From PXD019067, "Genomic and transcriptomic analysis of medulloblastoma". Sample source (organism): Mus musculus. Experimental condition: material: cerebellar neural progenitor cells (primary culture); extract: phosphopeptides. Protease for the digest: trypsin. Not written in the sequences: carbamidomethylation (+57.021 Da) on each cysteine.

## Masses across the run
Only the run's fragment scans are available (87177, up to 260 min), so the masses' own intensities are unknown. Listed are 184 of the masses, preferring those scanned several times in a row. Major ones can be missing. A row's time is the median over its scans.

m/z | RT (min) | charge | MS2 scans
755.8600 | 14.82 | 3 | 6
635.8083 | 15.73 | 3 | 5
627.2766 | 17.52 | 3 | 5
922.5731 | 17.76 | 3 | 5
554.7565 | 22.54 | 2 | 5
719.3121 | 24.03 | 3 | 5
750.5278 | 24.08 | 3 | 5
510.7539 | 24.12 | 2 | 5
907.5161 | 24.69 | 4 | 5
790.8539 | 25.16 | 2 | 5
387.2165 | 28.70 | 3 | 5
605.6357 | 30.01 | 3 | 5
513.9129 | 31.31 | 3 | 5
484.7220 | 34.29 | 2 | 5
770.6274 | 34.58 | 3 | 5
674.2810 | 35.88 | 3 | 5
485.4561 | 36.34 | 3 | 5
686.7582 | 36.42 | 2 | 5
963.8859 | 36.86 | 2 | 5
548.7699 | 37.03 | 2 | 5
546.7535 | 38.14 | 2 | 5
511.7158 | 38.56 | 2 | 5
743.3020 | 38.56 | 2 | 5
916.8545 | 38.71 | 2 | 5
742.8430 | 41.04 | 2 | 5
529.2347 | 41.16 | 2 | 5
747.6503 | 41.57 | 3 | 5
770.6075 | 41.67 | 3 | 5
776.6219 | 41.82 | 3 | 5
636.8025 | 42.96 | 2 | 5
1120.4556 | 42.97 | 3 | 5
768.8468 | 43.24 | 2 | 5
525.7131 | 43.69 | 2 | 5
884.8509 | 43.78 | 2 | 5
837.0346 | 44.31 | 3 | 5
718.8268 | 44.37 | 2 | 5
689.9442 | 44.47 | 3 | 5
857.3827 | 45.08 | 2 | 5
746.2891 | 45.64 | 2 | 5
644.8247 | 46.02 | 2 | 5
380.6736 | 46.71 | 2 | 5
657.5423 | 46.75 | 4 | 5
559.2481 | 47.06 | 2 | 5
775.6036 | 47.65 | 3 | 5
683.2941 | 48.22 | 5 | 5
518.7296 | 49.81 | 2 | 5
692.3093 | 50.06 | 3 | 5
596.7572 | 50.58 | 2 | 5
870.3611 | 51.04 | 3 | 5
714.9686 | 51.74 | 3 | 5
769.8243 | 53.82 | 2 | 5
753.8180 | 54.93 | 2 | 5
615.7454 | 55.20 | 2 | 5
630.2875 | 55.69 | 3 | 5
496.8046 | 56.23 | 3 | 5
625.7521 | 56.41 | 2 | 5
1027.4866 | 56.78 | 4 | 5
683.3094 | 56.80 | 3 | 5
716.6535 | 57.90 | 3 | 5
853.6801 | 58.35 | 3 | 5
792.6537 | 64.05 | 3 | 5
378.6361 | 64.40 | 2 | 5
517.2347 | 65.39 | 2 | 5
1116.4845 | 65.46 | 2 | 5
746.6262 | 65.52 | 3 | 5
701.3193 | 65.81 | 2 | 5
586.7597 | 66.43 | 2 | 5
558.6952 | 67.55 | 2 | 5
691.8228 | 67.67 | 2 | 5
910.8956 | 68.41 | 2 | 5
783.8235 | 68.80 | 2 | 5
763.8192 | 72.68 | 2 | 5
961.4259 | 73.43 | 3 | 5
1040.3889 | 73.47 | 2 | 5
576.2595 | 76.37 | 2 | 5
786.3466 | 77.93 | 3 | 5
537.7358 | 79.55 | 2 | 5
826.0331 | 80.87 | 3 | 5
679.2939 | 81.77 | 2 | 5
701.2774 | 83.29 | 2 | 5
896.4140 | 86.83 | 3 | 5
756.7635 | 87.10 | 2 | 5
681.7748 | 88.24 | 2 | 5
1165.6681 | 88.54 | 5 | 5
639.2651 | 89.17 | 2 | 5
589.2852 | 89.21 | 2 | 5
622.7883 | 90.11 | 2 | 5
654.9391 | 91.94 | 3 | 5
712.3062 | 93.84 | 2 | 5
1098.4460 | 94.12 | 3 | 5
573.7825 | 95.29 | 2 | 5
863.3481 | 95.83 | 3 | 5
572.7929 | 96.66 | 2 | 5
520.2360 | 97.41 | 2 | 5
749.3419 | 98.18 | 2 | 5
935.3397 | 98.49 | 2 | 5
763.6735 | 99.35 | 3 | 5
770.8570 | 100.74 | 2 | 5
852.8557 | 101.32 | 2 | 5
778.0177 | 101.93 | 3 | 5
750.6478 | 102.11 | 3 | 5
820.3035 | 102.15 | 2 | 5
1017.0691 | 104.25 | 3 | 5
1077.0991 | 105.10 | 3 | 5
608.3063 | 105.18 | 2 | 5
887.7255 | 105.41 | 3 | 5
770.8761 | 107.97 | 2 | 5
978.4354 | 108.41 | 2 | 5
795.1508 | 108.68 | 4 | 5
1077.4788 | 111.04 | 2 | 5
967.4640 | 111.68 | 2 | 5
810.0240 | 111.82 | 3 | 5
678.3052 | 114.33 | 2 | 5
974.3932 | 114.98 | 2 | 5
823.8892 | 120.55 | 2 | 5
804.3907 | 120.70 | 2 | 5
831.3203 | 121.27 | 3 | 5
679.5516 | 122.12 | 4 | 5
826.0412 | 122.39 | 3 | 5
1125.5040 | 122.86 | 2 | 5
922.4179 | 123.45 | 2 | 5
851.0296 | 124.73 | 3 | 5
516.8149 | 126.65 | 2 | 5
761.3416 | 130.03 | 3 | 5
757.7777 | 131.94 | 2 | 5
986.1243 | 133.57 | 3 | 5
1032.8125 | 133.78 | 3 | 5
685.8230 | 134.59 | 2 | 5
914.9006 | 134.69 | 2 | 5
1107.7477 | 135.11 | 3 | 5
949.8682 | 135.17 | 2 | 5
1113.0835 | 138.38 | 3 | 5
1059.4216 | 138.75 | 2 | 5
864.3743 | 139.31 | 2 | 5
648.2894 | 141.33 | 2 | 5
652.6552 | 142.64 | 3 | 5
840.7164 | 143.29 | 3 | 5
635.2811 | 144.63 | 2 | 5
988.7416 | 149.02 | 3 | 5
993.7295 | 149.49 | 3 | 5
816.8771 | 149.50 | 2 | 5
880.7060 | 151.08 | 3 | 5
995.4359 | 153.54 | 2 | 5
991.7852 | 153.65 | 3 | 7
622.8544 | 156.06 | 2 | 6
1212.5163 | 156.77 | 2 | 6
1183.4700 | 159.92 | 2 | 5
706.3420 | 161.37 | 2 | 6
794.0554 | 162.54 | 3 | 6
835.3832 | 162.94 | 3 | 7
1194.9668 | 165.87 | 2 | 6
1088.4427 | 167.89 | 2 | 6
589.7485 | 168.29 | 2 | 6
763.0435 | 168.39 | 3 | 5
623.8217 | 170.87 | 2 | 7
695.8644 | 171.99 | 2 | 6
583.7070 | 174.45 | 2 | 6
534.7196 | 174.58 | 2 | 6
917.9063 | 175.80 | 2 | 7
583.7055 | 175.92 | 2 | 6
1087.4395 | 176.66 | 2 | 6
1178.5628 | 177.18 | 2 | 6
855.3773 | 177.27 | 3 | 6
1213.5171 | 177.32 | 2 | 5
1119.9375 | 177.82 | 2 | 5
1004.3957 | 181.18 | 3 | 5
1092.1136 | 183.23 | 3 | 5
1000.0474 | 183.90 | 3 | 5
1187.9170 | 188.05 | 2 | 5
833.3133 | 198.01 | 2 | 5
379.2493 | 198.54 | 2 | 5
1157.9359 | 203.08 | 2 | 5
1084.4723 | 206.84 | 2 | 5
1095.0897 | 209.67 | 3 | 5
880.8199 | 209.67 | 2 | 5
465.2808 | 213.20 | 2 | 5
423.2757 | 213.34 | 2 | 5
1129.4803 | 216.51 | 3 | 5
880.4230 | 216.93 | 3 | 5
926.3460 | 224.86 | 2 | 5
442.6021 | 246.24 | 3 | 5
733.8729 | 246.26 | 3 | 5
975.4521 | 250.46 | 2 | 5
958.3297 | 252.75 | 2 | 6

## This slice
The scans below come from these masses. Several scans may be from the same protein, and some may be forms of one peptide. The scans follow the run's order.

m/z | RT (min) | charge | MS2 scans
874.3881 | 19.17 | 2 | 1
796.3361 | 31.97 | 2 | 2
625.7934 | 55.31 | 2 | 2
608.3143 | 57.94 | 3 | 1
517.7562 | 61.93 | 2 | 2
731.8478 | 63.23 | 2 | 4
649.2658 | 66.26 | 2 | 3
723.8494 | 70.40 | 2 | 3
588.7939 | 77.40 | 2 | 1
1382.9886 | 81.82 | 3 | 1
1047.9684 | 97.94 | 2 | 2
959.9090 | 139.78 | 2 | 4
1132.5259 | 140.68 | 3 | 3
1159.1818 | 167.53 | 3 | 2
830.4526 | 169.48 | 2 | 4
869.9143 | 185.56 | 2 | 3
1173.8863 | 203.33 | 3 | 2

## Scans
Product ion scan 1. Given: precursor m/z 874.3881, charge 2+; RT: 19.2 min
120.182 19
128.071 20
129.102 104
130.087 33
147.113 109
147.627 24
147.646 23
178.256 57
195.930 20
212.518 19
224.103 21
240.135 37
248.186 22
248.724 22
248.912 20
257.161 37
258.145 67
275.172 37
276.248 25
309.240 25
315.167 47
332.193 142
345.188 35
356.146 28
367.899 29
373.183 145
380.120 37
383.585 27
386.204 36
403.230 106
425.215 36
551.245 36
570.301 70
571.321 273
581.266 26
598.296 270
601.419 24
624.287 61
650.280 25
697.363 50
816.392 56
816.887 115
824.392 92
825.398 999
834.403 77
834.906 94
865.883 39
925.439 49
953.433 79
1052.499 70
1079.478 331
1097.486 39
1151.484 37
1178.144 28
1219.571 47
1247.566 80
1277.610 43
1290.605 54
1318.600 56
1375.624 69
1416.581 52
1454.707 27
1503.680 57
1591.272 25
Peak labels:
y1 +K: 147.11
y2 +Q: 275.17
y3 +G: 332.19
y4 +A: 403.23
y6 +PA: 571.32
b3 +RSE: 373.18
b5 +PQ: 598.30
b7 +PE: 824.39
b8 +E: 953.43
b13: 1416.58
y1-H2O: 129.10
y1-NH3: 130.09
y2-H2O: 257.16
y2-NH3: 258.15
y3-NH3: 315.17
y4-NH3: 386.20
y8-H3PO4: 697.36
y11-H3PO4: 1052.50
y13-H3PO4: 1277.61
b5-NH3: 581.27
b10-H3PO4: 1079.48
b12-H3PO4: 1247.57
b12-H3PO4²⁺: 624.29
b13-H3PO4: 1318.60
b14-H3PO4: 1375.62
b15-H3PO4: 1503.68
a3: 345.19
a5: 570.30
a8: 925.44
prec-H3PO4²⁺: 825.40
internal PAA: 240.14
internal PEE: 356.15
internal PAAGQ: 425.22
Ranking:
#1 RSEPQPEEGS(+79.97)PAAGQK (0.99)

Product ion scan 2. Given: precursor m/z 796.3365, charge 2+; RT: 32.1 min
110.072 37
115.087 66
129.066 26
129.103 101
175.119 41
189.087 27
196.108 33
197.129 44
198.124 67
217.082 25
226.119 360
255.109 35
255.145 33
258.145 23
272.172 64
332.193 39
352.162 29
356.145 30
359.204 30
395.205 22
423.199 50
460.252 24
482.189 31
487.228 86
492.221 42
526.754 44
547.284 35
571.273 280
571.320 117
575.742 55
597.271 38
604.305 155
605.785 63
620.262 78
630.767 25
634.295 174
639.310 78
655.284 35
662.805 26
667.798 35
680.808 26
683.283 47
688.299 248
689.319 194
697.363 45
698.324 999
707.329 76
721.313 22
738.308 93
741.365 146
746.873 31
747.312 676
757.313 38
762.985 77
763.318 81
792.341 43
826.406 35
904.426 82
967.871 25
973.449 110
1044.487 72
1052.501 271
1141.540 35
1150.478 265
Against scan 1, this peptide measures about 156.10 Da lighter. Shared peaks include that scan's y3 and y6. Moved by the same mass: scan 1's b3 to 217.08 (b2 here).
Peak labels:
y3 +GQK: 332.19
y6 +PAA: 571.32
y11: 1150.48
y11²⁺: 575.74
y13²⁺ +PQ: 688.30
b2 +SE: 217.08
y1-H2O: 129.10
y2-NH3: 258.15
y8-H3PO4: 697.36
y9-H3PO4: 826.41
y11-H3PO4: 1052.50
y11-H3PO4²⁺: 526.75
y12-H2O²⁺: 630.77
y13-H3PO4²⁺: 639.31
a2: 189.09
internal PEE: 356.15
Ranking:
#1 SEPQPEEGS(+79.97)PAAGQK (0.99)

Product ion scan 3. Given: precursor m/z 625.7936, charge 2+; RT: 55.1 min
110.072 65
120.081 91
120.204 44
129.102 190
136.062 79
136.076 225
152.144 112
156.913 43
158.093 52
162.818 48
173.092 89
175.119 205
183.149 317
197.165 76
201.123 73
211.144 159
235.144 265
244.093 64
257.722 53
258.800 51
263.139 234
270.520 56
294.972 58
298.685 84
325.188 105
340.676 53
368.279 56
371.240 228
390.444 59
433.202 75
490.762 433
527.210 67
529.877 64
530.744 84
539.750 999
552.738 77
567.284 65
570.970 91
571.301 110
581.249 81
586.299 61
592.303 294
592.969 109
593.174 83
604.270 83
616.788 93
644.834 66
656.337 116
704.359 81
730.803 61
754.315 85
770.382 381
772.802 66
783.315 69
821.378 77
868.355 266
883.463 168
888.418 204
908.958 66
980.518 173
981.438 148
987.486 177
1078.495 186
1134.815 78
Peak labels:
y1 +R: 175.12
y3 +PV: 371.24
y6 +SES(+79.97): 754.32
y7 +N: 868.36
y8 +L: 981.44
y9 +P: 1078.50
y9²⁺: 539.75
b2 +AT: 173.09
y1-NH3: 158.09
y6-H3PO4: 656.34
y7-H3PO4: 770.38
y8-H3PO4: 883.46
y9-H3PO4: 980.52
y9-H3PO4²⁺: 490.76
y9-H2O²⁺: 530.74
prec-H2O²⁺: 616.79
internal PL-CO: 183.15
internal PL: 211.14
internal PLN: 325.19
Ranking:
#1 ATPLNSES(+79.97)PVR (0.80)
#2 ATPLNS(+79.97)ESPVR (0.15)
Localization is not certain.

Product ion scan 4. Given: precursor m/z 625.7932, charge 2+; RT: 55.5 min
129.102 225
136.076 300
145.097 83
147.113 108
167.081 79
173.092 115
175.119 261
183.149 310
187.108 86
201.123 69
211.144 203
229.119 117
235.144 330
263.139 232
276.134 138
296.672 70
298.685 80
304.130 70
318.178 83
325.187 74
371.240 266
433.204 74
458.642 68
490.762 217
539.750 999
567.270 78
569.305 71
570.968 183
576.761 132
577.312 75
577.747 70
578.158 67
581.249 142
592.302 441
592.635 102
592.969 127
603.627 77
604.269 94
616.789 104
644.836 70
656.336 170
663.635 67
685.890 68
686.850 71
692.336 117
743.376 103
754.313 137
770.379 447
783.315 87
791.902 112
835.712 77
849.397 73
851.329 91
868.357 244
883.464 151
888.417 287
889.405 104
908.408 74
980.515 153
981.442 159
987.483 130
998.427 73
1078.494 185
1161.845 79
Peak labels:
y1 +R: 175.12
y3 +PV: 371.24
y6 +SES(+79.97): 754.31
y7 +N: 868.36
y8 +L: 981.44
y9 +P: 1078.49
y9²⁺: 539.75
b2 +AT: 173.09
y5-H3PO4: 569.31
y6-H3PO4: 656.34
y7-H3PO4: 770.38
y7-NH3: 851.33
y8-H3PO4: 883.46
y9-H3PO4: 980.52
y9-H3PO4²⁺: 490.76
a2: 145.10
prec-H2O²⁺: 616.79
internal PL-CO: 183.15
internal PL: 211.14
internal PLN: 325.19
Ranking:
#1 ATPLNSES(+79.97)PVR (0.98)

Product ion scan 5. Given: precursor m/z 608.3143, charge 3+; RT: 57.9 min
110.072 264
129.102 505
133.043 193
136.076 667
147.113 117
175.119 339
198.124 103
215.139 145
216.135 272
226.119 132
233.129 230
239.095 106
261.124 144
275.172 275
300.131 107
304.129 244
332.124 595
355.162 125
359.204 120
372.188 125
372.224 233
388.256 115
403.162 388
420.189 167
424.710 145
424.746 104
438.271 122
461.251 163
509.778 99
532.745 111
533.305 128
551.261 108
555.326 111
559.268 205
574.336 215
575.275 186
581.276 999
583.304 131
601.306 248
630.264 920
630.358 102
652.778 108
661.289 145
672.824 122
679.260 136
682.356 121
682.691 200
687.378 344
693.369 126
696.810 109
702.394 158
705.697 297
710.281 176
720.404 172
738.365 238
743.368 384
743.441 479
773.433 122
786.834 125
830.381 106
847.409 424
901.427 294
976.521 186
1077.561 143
Peak labels:
y1 +K: 147.11
y3 +GA: 275.17
y4 +I: 388.26
y6 +NQ: 630.36
y7 +G: 687.38
y8 +C: 847.41
b6: 720.40
b9 +AGQ: 976.52
y1-H2O: 129.10
y8-NH3: 830.38
b4-H2O: 461.25
b5-H2O: 574.34
b6-H2O: 702.39
b7-H2O: 773.43
a2: 215.14
internal GNQ: 300.13
imm(H): 110.07
imm(C(cam)): 133.04
Ranking:
#1 EIVHIQAGQCGNQIGAK (0.55)
#2 EIVHLQAGQCGNQIGAK (0.35)
These differ only by I and L, which have the same mass.

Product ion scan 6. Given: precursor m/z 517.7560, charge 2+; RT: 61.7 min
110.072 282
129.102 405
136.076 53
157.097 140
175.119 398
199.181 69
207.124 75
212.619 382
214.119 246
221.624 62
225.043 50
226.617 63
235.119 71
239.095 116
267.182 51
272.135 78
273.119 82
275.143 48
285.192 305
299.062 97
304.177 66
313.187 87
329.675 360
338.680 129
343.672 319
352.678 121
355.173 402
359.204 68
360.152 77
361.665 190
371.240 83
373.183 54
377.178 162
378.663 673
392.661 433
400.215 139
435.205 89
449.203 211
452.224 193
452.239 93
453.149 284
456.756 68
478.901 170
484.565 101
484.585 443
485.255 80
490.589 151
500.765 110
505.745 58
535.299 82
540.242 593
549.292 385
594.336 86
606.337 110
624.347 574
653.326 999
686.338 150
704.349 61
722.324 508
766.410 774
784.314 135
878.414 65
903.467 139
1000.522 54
Peak labels:
y1 +R: 175.12
y3 +PV: 371.24
y6 +PSS(+79.97): 722.32
y6²⁺: 361.67
y8 +GV: 878.41
b2 +GV: 157.10
b3 +G: 214.12
b4 +V: 313.19
y6-H3PO4: 624.35
a2: 129.10
a4: 285.19
Ranking:
#1 GVGVPSS(+79.97)PVR (0.80)
#2 GVGVPS(+79.97)SPVR (0.15)
Localization is not certain.

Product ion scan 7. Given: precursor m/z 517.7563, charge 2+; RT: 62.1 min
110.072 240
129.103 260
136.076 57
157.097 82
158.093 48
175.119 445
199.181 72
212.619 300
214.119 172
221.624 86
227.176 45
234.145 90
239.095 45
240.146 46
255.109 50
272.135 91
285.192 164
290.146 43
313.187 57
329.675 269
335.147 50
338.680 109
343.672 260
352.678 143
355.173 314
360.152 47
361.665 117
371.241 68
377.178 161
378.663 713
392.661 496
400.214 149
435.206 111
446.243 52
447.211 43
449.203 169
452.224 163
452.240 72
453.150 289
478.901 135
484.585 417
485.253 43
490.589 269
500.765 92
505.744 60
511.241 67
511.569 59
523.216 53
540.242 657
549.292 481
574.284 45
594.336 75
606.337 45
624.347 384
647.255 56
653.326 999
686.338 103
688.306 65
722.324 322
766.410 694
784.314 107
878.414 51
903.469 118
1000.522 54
Peak labels:
y1 +R: 175.12
y3 +PV: 371.24
y6 +PSS(+79.97): 722.32
y6²⁺: 361.67
y8 +GV: 878.41
b2 +GV: 157.10
b3 +G: 214.12
b4 +V: 313.19
y1-NH3: 158.09
y6-H3PO4: 624.35
a2: 129.10
a4: 285.19
Ranking:
#1 GVGVPSS(+79.97)PVR (0.75)
#2 GVGVPS(+79.97)SPVR (0.20)
Localization is not certain.

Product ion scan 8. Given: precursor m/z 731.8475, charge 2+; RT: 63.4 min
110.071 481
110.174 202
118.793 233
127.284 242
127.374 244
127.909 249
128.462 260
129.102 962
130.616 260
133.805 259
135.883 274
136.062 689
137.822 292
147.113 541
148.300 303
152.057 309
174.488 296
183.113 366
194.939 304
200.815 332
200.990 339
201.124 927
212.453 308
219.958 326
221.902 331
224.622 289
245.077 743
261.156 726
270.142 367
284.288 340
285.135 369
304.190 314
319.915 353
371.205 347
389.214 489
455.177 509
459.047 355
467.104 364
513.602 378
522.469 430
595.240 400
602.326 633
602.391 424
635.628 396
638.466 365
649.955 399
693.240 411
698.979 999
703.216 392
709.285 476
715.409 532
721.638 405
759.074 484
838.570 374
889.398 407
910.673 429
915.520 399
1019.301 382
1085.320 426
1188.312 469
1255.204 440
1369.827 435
Peak labels:
y1 +K: 147.11
y2 +N: 261.16
y3 +Q: 389.21
y5 +NV: 602.33
y6 +L: 715.41
y1-H2O: 129.10
y3-H2O: 371.21
b4-H2O: 455.18
a2: 201.12
Ranking:
#1 EVDEQM(+15.99)LNVQNK (0.85)

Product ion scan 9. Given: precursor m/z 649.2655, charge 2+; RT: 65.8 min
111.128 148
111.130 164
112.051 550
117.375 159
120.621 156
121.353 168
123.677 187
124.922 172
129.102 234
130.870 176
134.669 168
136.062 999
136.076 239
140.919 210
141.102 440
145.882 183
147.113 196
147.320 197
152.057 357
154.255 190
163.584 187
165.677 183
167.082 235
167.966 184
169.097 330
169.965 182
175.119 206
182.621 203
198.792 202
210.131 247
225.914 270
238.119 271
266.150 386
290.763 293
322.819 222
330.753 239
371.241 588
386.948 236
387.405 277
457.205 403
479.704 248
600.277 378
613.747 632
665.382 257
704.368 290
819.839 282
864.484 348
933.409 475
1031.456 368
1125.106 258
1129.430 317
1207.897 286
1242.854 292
Peak labels:
y1 +R: 175.12
y3 +PV: 371.24
y9: 1129.43
y10²⁺ +P: 613.75
b2 +AP: 169.10
b3 +P: 266.15
y9-H3PO4: 1031.46
a2: 141.10
prec-H3PO4²⁺: 600.28
Ranking:
#1 APPDS(+79.97)PTT(+79.97)PVR (0.70)
#2 APPDS(+79.97)PT(+79.97)TPVR (0.25)
Localization is not certain.

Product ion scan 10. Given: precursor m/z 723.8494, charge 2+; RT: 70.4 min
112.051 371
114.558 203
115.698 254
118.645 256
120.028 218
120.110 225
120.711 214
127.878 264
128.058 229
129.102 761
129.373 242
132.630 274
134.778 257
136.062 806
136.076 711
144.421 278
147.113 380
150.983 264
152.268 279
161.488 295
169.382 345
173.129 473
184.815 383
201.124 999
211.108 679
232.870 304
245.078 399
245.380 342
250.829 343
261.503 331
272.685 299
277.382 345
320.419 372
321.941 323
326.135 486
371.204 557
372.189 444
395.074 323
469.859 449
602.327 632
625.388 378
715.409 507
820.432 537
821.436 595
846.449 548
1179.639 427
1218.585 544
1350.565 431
Compared with scan 8, this peptide measures about 16.00 Da lighter. Shared peaks include that scan's y1, y5 and y6.
Peak labels:
y1 +K: 147.11
y5: 602.33
y6 +L: 715.41
y7 +M: 846.45
y10 +DEQ: 1218.59
y1-H2O: 129.10
y3-H2O: 371.20
y3-NH3: 372.19
b2-H2O: 211.11
b3-H2O: 326.14
a2: 201.12
Ranking:
#1 EVDEQMLNVQNK (0.90)

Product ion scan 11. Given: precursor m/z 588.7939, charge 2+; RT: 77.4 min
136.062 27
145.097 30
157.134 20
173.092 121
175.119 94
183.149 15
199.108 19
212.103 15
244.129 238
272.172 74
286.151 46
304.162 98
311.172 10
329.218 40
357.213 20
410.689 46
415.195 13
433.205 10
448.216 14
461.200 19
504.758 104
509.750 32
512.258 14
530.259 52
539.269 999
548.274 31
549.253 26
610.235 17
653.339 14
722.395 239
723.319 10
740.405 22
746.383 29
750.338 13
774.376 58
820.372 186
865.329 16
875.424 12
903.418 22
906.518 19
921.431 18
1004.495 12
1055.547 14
Peak labels:
y1 +R: 175.12
y2 +P: 272.17
y5 +NGS(+79.97): 610.24
y6 +I: 723.32
y7 +P: 820.37
y7²⁺: 410.69
y9 +AI: 1004.50
b2 +TA: 173.09
b3 +A: 244.13
b4 +I: 357.21
y5-H3PO4: 512.26
y7-H3PO4: 722.40
y9-H3PO4: 906.52
a2: 145.10
a4: 329.22
Ranking:
#1 TAAIPINGS(+79.97)PR (0.99)

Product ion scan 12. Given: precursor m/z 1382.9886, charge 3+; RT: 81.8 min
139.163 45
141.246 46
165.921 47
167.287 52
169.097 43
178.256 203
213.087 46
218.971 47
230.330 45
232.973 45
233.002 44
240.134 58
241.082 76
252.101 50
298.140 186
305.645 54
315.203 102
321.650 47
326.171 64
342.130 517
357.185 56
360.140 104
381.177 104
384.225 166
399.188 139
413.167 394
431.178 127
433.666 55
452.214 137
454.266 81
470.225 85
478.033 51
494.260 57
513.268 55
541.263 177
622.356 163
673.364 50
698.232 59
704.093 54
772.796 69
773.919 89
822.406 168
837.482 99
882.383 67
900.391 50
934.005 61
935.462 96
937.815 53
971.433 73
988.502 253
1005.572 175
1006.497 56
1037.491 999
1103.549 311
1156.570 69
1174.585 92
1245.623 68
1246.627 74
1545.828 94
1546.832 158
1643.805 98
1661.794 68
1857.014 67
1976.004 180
Peak labels: nothing assigned
Ranking: unidentified

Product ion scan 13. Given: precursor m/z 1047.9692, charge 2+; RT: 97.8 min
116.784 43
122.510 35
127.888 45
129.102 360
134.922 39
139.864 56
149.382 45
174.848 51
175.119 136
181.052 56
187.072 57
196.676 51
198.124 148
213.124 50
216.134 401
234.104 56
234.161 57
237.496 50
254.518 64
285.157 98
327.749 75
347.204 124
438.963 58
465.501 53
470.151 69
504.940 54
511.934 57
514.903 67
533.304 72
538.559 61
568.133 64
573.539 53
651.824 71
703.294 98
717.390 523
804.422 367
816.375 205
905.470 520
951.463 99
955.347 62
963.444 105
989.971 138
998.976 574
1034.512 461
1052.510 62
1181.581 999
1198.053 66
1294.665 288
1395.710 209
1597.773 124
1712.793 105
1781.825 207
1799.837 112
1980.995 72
Peak labels:
y1 +R: 175.12
y3 +AT: 347.20
y5 +SV: 533.30
y7 +PS: 717.39
y8 +S: 804.42
y9 +T: 905.47
y10 +E: 1034.51
y11 +F: 1181.58
y12 +L: 1294.67
y13 +T: 1395.71
y15 +SD: 1597.77
y16 +D: 1712.79
b2 +SK: 216.13
y17-H3PO4: 1781.83
b2-H2O: 198.12
b3-H3PO4: 285.16
b7-H3PO4: 703.29
b8-H3PO4: 816.38
b9-H3PO4: 963.44
prec-H3PO4²⁺: 998.98
Ranking:
#1 SKS(+79.97)DSDTLFETSPSSVATR (0.75)
#2 S(+79.97)KSDSDTLFETSPSSVATR (0.20)
Localization is not certain.

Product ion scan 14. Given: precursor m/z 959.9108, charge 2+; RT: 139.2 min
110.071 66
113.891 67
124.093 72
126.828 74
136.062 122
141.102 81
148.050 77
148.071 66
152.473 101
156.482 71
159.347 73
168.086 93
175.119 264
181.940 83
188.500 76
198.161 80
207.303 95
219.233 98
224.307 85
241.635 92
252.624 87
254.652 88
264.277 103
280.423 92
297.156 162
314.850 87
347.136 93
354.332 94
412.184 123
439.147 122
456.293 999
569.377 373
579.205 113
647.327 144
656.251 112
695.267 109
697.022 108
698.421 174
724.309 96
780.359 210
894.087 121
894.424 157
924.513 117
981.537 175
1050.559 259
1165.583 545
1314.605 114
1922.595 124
Peak labels:
y1 +R: 175.12
y4 +PLA: 456.29
y5 +L: 569.38
y6 +E: 698.42
y8 +PE: 924.51
y9 +G: 981.54
y14²⁺: 780.36
b6: 656.25
y10-H3PO4: 1050.56
y11-H3PO4: 1165.58
y12-H3PO4²⁺: 647.33
b4-H2O: 439.15
internal PAQ: 297.16
internal DPAQ: 412.18
Ranking:
#1 EDDPAQDS(+79.97)GPEELPLAR (0.99)

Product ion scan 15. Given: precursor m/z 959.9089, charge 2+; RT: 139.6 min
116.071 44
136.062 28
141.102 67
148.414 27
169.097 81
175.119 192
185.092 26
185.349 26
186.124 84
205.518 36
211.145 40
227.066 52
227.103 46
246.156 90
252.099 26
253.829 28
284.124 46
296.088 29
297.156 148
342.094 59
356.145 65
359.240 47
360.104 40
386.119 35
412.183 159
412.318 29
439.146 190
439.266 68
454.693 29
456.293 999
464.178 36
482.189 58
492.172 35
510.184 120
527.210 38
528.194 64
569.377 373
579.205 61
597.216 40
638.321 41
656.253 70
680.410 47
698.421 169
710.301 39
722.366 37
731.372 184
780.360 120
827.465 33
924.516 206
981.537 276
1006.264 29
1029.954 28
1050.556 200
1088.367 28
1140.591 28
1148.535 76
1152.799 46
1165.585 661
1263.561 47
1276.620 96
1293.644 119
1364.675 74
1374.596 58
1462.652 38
The same precursor as scan 14 and at about the same time. The peaks in common include that scan's b6, y1, y4, y5, y6, y8, y9 and y14²⁺.
Peak labels:
y1 +R: 175.12
y2 +A: 246.16
y3 +L: 359.24
y4 +P: 456.29
y5 +L: 569.38
y6 +E: 698.42
y7 +E: 827.47
y8 +P: 924.52
y9 +G: 981.54
y10 +S(+79.97): 1148.54
y11 +D: 1263.56
y13 +AQ: 1462.65
y14²⁺ +P: 780.36
b3 +EDD: 360.10
b5 +PA: 528.19
b6 +Q: 656.25
y4-NH3: 439.27
y6-H2O: 680.41
y10-H3PO4: 1050.56
y11-H3PO4: 1165.59
y12-H3PO4: 1293.64
y12-NH3: 1374.60
y13-H3PO4: 1364.68
y14-H3PO4²⁺: 731.37
b2-H2O: 227.07
b3-H2O: 342.09
b4-H2O: 439.15
b5-H2O: 510.18
internal PA-CO: 141.10
internal PA: 169.10
internal LP: 211.15
internal PE: 227.10
internal DPA: 284.12
internal PAQ: 297.16
internal PEE: 356.15
internal DPAQ: 412.18
Ranking:
#1 EDDPAQDS(+79.97)GPEELPLAR (0.99)

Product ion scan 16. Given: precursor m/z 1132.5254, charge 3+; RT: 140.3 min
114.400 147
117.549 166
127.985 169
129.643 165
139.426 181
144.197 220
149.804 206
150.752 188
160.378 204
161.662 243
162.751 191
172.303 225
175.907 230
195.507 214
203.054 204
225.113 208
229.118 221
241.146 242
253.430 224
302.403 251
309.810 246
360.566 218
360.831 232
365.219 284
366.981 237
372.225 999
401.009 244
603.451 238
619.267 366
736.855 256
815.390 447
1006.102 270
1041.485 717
Peak labels:
y7: 619.27
y9 +PV: 815.39
y11 +PE: 1041.49
b2 +VE: 229.12
Ranking:
#1 VEEASPPAVQQPTDPASPTVATT(+79.97)PEPVGGDAGDK (0.15)
#2 VEEASPPAVQQPTDPAS(+79.97)PTVATTPEPVGGDAGDK (0.15)
#3 VEEAS(+79.97)PPAVQQPTDPASPTVATTPEPVGGDAGDK (0.15)
#4 VEEASPPAVQQPTDPASPTVAT(+79.97)TPEPVGGDAGDK (0.05)
Localization is not certain.

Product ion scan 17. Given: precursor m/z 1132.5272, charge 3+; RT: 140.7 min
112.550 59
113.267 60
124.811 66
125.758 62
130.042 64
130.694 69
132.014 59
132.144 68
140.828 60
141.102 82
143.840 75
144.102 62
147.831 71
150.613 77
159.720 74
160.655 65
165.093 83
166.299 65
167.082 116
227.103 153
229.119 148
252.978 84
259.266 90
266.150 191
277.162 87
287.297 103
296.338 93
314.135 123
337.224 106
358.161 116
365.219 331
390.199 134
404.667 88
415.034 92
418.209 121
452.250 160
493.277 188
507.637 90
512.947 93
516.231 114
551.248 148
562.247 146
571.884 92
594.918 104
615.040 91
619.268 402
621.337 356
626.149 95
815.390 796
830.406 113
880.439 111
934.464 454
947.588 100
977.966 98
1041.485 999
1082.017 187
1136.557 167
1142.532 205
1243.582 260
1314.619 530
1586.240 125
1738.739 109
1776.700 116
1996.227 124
Peak labels:
y4: 390.20
y6 +GD: 562.25
y7 +G: 619.27
y9 +PV: 815.39
y11 +PE: 1041.49
y12 +T: 1142.53
y13 +T: 1243.58
y14 +A: 1314.62
b2 +VE: 229.12
b3 +E: 358.16
b5 +AS: 516.23
b9: 880.44
b11 +QQ: 1136.56
internal PE: 227.10
internal PPA: 266.15
internal PTD: 314.14
internal PPAV: 365.22
internal PPAVQ: 493.28
internal PPAVQQ: 621.34
Ranking:
#1 VEEASPPAVQQPTDPAS(+79.97)PTVATTPEPVGGDAGDK (0.75)
#2 VEEASPPAVQQPT(+79.97)DPASPTVATTPEPVGGDAGDK (0.10)
#3 VEEASPPAVQQPTDPASPT(+79.97)VATTPEPVGGDAGDK (0.05)
Localization is not certain.

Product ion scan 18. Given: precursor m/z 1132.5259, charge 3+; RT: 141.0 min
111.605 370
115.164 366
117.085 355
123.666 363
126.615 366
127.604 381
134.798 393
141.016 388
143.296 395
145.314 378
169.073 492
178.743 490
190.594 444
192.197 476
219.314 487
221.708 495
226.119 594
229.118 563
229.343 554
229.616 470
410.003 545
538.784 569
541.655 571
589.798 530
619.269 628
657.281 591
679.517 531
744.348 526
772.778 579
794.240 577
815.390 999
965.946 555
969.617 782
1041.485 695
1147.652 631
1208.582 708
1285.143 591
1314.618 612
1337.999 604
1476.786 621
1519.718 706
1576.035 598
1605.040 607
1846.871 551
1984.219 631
Peak labels:
y7: 619.27
y9 +PV: 815.39
y11 +PE: 1041.49
y14 +ATT: 1314.62
y31²⁺: 1519.72
b2 +VE: 229.12
Ranking:
#1 VEEAS(+79.97)PPAVQQPTDPASPTVATTPEPVGGDAGDK (0.30)
#2 VEEASPPAVQQPTDPAS(+79.97)PTVATTPEPVGGDAGDK (0.20)
Localization is not certain.

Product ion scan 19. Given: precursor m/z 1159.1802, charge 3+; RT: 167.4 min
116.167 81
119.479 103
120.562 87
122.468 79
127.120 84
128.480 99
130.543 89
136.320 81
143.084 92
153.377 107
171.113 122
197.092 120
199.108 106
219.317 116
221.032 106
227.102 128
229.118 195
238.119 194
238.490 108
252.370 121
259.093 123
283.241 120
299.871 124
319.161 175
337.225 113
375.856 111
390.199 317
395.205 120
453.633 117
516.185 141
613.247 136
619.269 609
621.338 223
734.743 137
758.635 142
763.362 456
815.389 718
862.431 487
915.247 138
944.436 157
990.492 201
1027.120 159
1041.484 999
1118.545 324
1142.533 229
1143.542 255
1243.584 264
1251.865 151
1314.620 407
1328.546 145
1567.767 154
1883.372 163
Peak labels:
y3 +GDK: 319.16
y4 +A: 390.20
y7 +GGD: 619.27
y9 +PV: 815.39
y10 +E: 944.44
y11 +P: 1041.48
y12 +T: 1142.53
y13 +T: 1243.58
y14 +A: 1314.62
b2 +VE: 229.12
b8-H3PO4: 763.36
b9-H3PO4: 862.43
b10-H3PO4: 990.49
b11-H3PO4: 1118.55
internal AV: 171.11
internal PT: 199.11
internal PE: 227.10
internal EE: 259.09
internal PPAVQQ: 621.34
y12 iso1: 1143.54
Ranking:
#1 VEEAS(+79.97)PPAVQQPTDPAS(+79.97)PTVATTPEPVGGDAGDK (0.80)
#2 VEEAS(+79.97)PPAVQQPT(+79.97)DPASPTVATTPEPVGGDAGDK (0.05)
#3 VEEAS(+79.97)PPAVQQPTDPASPT(+79.97)VATTPEPVGGDAGDK (0.05)
Localization is not certain.

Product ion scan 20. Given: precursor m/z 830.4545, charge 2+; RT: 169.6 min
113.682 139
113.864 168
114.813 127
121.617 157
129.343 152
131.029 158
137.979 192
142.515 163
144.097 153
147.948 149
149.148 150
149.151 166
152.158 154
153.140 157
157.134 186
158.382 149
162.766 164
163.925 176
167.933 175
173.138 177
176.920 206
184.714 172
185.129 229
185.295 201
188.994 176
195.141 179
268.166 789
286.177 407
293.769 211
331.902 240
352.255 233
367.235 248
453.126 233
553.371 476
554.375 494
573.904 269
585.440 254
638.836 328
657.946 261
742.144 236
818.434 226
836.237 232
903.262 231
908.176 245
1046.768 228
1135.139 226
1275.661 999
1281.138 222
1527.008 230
Peak labels:
y11: 1275.66
b2 +AL: 185.13
b3 +T: 286.18
b3-H2O: 268.17
b4-H2O: 367.24
a2: 157.13
Ranking:
#1 ALTVPELTQQVFDAK (0.50)

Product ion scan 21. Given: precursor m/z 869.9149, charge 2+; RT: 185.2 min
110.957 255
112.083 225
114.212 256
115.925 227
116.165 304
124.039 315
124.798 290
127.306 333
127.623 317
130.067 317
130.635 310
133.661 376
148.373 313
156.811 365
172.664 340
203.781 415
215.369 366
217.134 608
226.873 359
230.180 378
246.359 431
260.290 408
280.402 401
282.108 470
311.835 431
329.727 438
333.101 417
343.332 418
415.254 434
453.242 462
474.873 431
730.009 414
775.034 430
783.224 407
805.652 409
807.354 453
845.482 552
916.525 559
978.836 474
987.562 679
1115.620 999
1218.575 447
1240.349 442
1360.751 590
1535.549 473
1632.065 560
Peak labels:
y8: 845.48
y9 +A: 916.53
y10 +A: 987.56
y12 +GA: 1115.62
b3-H3PO4: 282.11
Ranking:
#1 S(+79.97)PDPFGAAAAQSLSLAR (0.90)

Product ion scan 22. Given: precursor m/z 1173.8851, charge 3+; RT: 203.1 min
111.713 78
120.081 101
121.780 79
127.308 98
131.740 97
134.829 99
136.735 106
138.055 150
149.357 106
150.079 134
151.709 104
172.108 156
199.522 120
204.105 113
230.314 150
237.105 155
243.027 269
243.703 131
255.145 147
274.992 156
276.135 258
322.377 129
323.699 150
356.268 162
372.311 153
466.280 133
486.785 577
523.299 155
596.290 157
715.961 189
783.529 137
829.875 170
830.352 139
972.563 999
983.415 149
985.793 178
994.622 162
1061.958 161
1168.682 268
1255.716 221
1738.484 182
Peak labels:
y4: 466.28
y5 +G: 523.30
y10: 972.56
y10²⁺: 486.79
y12 +PV: 1168.68
y13 +S: 1255.72
y2-NH3: 255.15
imm(F): 120.08
Ranking:
#1 S(+79.97)SFQITSVTTDYEGPGSPGASDSPVPPALAGPPPR (0.20)
#2 SS(+79.97)FQITSVTTDYEGPGSPGASDSPVPPALAGPPPR (0.10)
#3 SSFQITSVTTDYEGPGS(+79.97)PGASDSPVPPALAGPPPR (0.05)
#4 SSFQITSVTTDY(+79.97)EGPGSPGASDSPVPPALAGPPPR (0.05)
Localization is not certain.

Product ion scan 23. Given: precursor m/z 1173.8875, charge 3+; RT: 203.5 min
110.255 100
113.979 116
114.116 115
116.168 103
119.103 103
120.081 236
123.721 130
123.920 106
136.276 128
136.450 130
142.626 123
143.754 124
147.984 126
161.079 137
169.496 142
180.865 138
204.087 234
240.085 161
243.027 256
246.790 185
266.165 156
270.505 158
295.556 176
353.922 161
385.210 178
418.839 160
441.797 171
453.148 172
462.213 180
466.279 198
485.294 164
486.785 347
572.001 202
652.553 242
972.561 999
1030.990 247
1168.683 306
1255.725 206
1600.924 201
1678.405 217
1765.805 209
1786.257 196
Peak labels:
y4: 466.28
y10: 972.56
y10²⁺: 486.79
y12 +PV: 1168.68
y13 +S: 1255.73
y22²⁺: 1030.99
imm(F): 120.08
Ranking:
#1 SSFQITSVTTDYEGPGS(+79.97)PGASDSPVPPALAGPPPR (0.15)
#2 S(+79.97)SFQITSVTTDYEGPGSPGASDSPVPPALAGPPPR (0.15)
#3 SSFQITSVTTDY(+79.97)EGPGSPGASDSPVPPALAGPPPR (0.05)
#4 SS(+79.97)FQITSVTTDYEGPGSPGASDSPVPPALAGPPPR (0.05)
Localization is not certain.

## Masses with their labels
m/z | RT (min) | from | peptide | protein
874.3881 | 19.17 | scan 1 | RSEPQPEEGS(+79.97)PAAGQK | Dnmt3a
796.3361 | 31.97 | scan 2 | SEPQPEEGS(+79.97)PAAGQK | Dnmt3a
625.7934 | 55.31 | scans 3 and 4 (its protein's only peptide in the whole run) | ATPLNSES(+79.97)PVR | C2cd2 (rests on one peptide)
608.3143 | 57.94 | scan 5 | EIVHIQAGQCGNQIGAK (I or L uncertain) | Tubb5 (or a close relative)
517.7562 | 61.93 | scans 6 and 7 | GVGVPSS(+79.97)PVR (site uncertain) | Ttbk1
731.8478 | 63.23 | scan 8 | EVDEQM(+15.99)LNVQNK | Tubb5 (or a close relative)
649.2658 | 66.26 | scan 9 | APPDS(+79.97)PTT(+79.97)PVR (site uncertain) | Ttbk1
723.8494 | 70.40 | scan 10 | EVDEQMLNVQNK | Tubb5 (or a close relative)
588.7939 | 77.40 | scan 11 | TAAIPINGS(+79.97)PR | Rb1
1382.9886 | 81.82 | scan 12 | unlabelled | -
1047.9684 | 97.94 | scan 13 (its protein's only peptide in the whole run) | SKS(+79.97)DSDTLFETSPSSVATR (site uncertain) | Dnmt1 (rests on one peptide)
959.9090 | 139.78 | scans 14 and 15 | EDDPAQDS(+79.97)GPEELPLAR | Rb1
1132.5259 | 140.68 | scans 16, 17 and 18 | VEEASPPAVQQPTDPAS(+79.97)PTVATTPEPVGGDAGDK (site uncertain) | Dnmt3a
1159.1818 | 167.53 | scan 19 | VEEAS(+79.97)PPAVQQPTDPAS(+79.97)PTVATTPEPVGGDAGDK (site uncertain) | Dnmt3a
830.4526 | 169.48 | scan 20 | ALTVPELTQQVFDAK (uncertain) | Tubb5, if the peptide is right
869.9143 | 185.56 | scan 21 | S(+79.97)PDPFGAAAAQSLSLAR | Tsc22d4
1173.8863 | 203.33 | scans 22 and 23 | S(+79.97)SFQITSVTTDYEGPGSPGASDSPVPPALAGPPPR (only a guess) | Tsc22d4, if the peptide is right

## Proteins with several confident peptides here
- Scans 1, 2, 17 and 19: 3 peptides of DNA (cytosine-5)-methyltransferase 3A (Dnmt3a, O88508). These scans cover residues 93-108 and 235-268 of its 908 residues. Scans 16 and 18 may belong here too.
- Scans 5, 8 and 10: 2 peptides of Tubulin beta-5 chain (Tubb5, P99024). These scans cover residues 3-19 and 325-336 of its 444 residues. Each could also come from a close relative. Scan 20 may belong here too.
- Scans 6, 7 and 9: 2 peptides of Tau-tubulin kinase 1 (Ttbk1, Q6PCN3). These scans cover residues 427-447 of its 1308 residues.
- Scans 11, 14 and 15: 2 peptides of Retinoblastoma-associated protein (Rb1, P13405). These scans cover residues 24-40 and 235-245 of its 921 residues.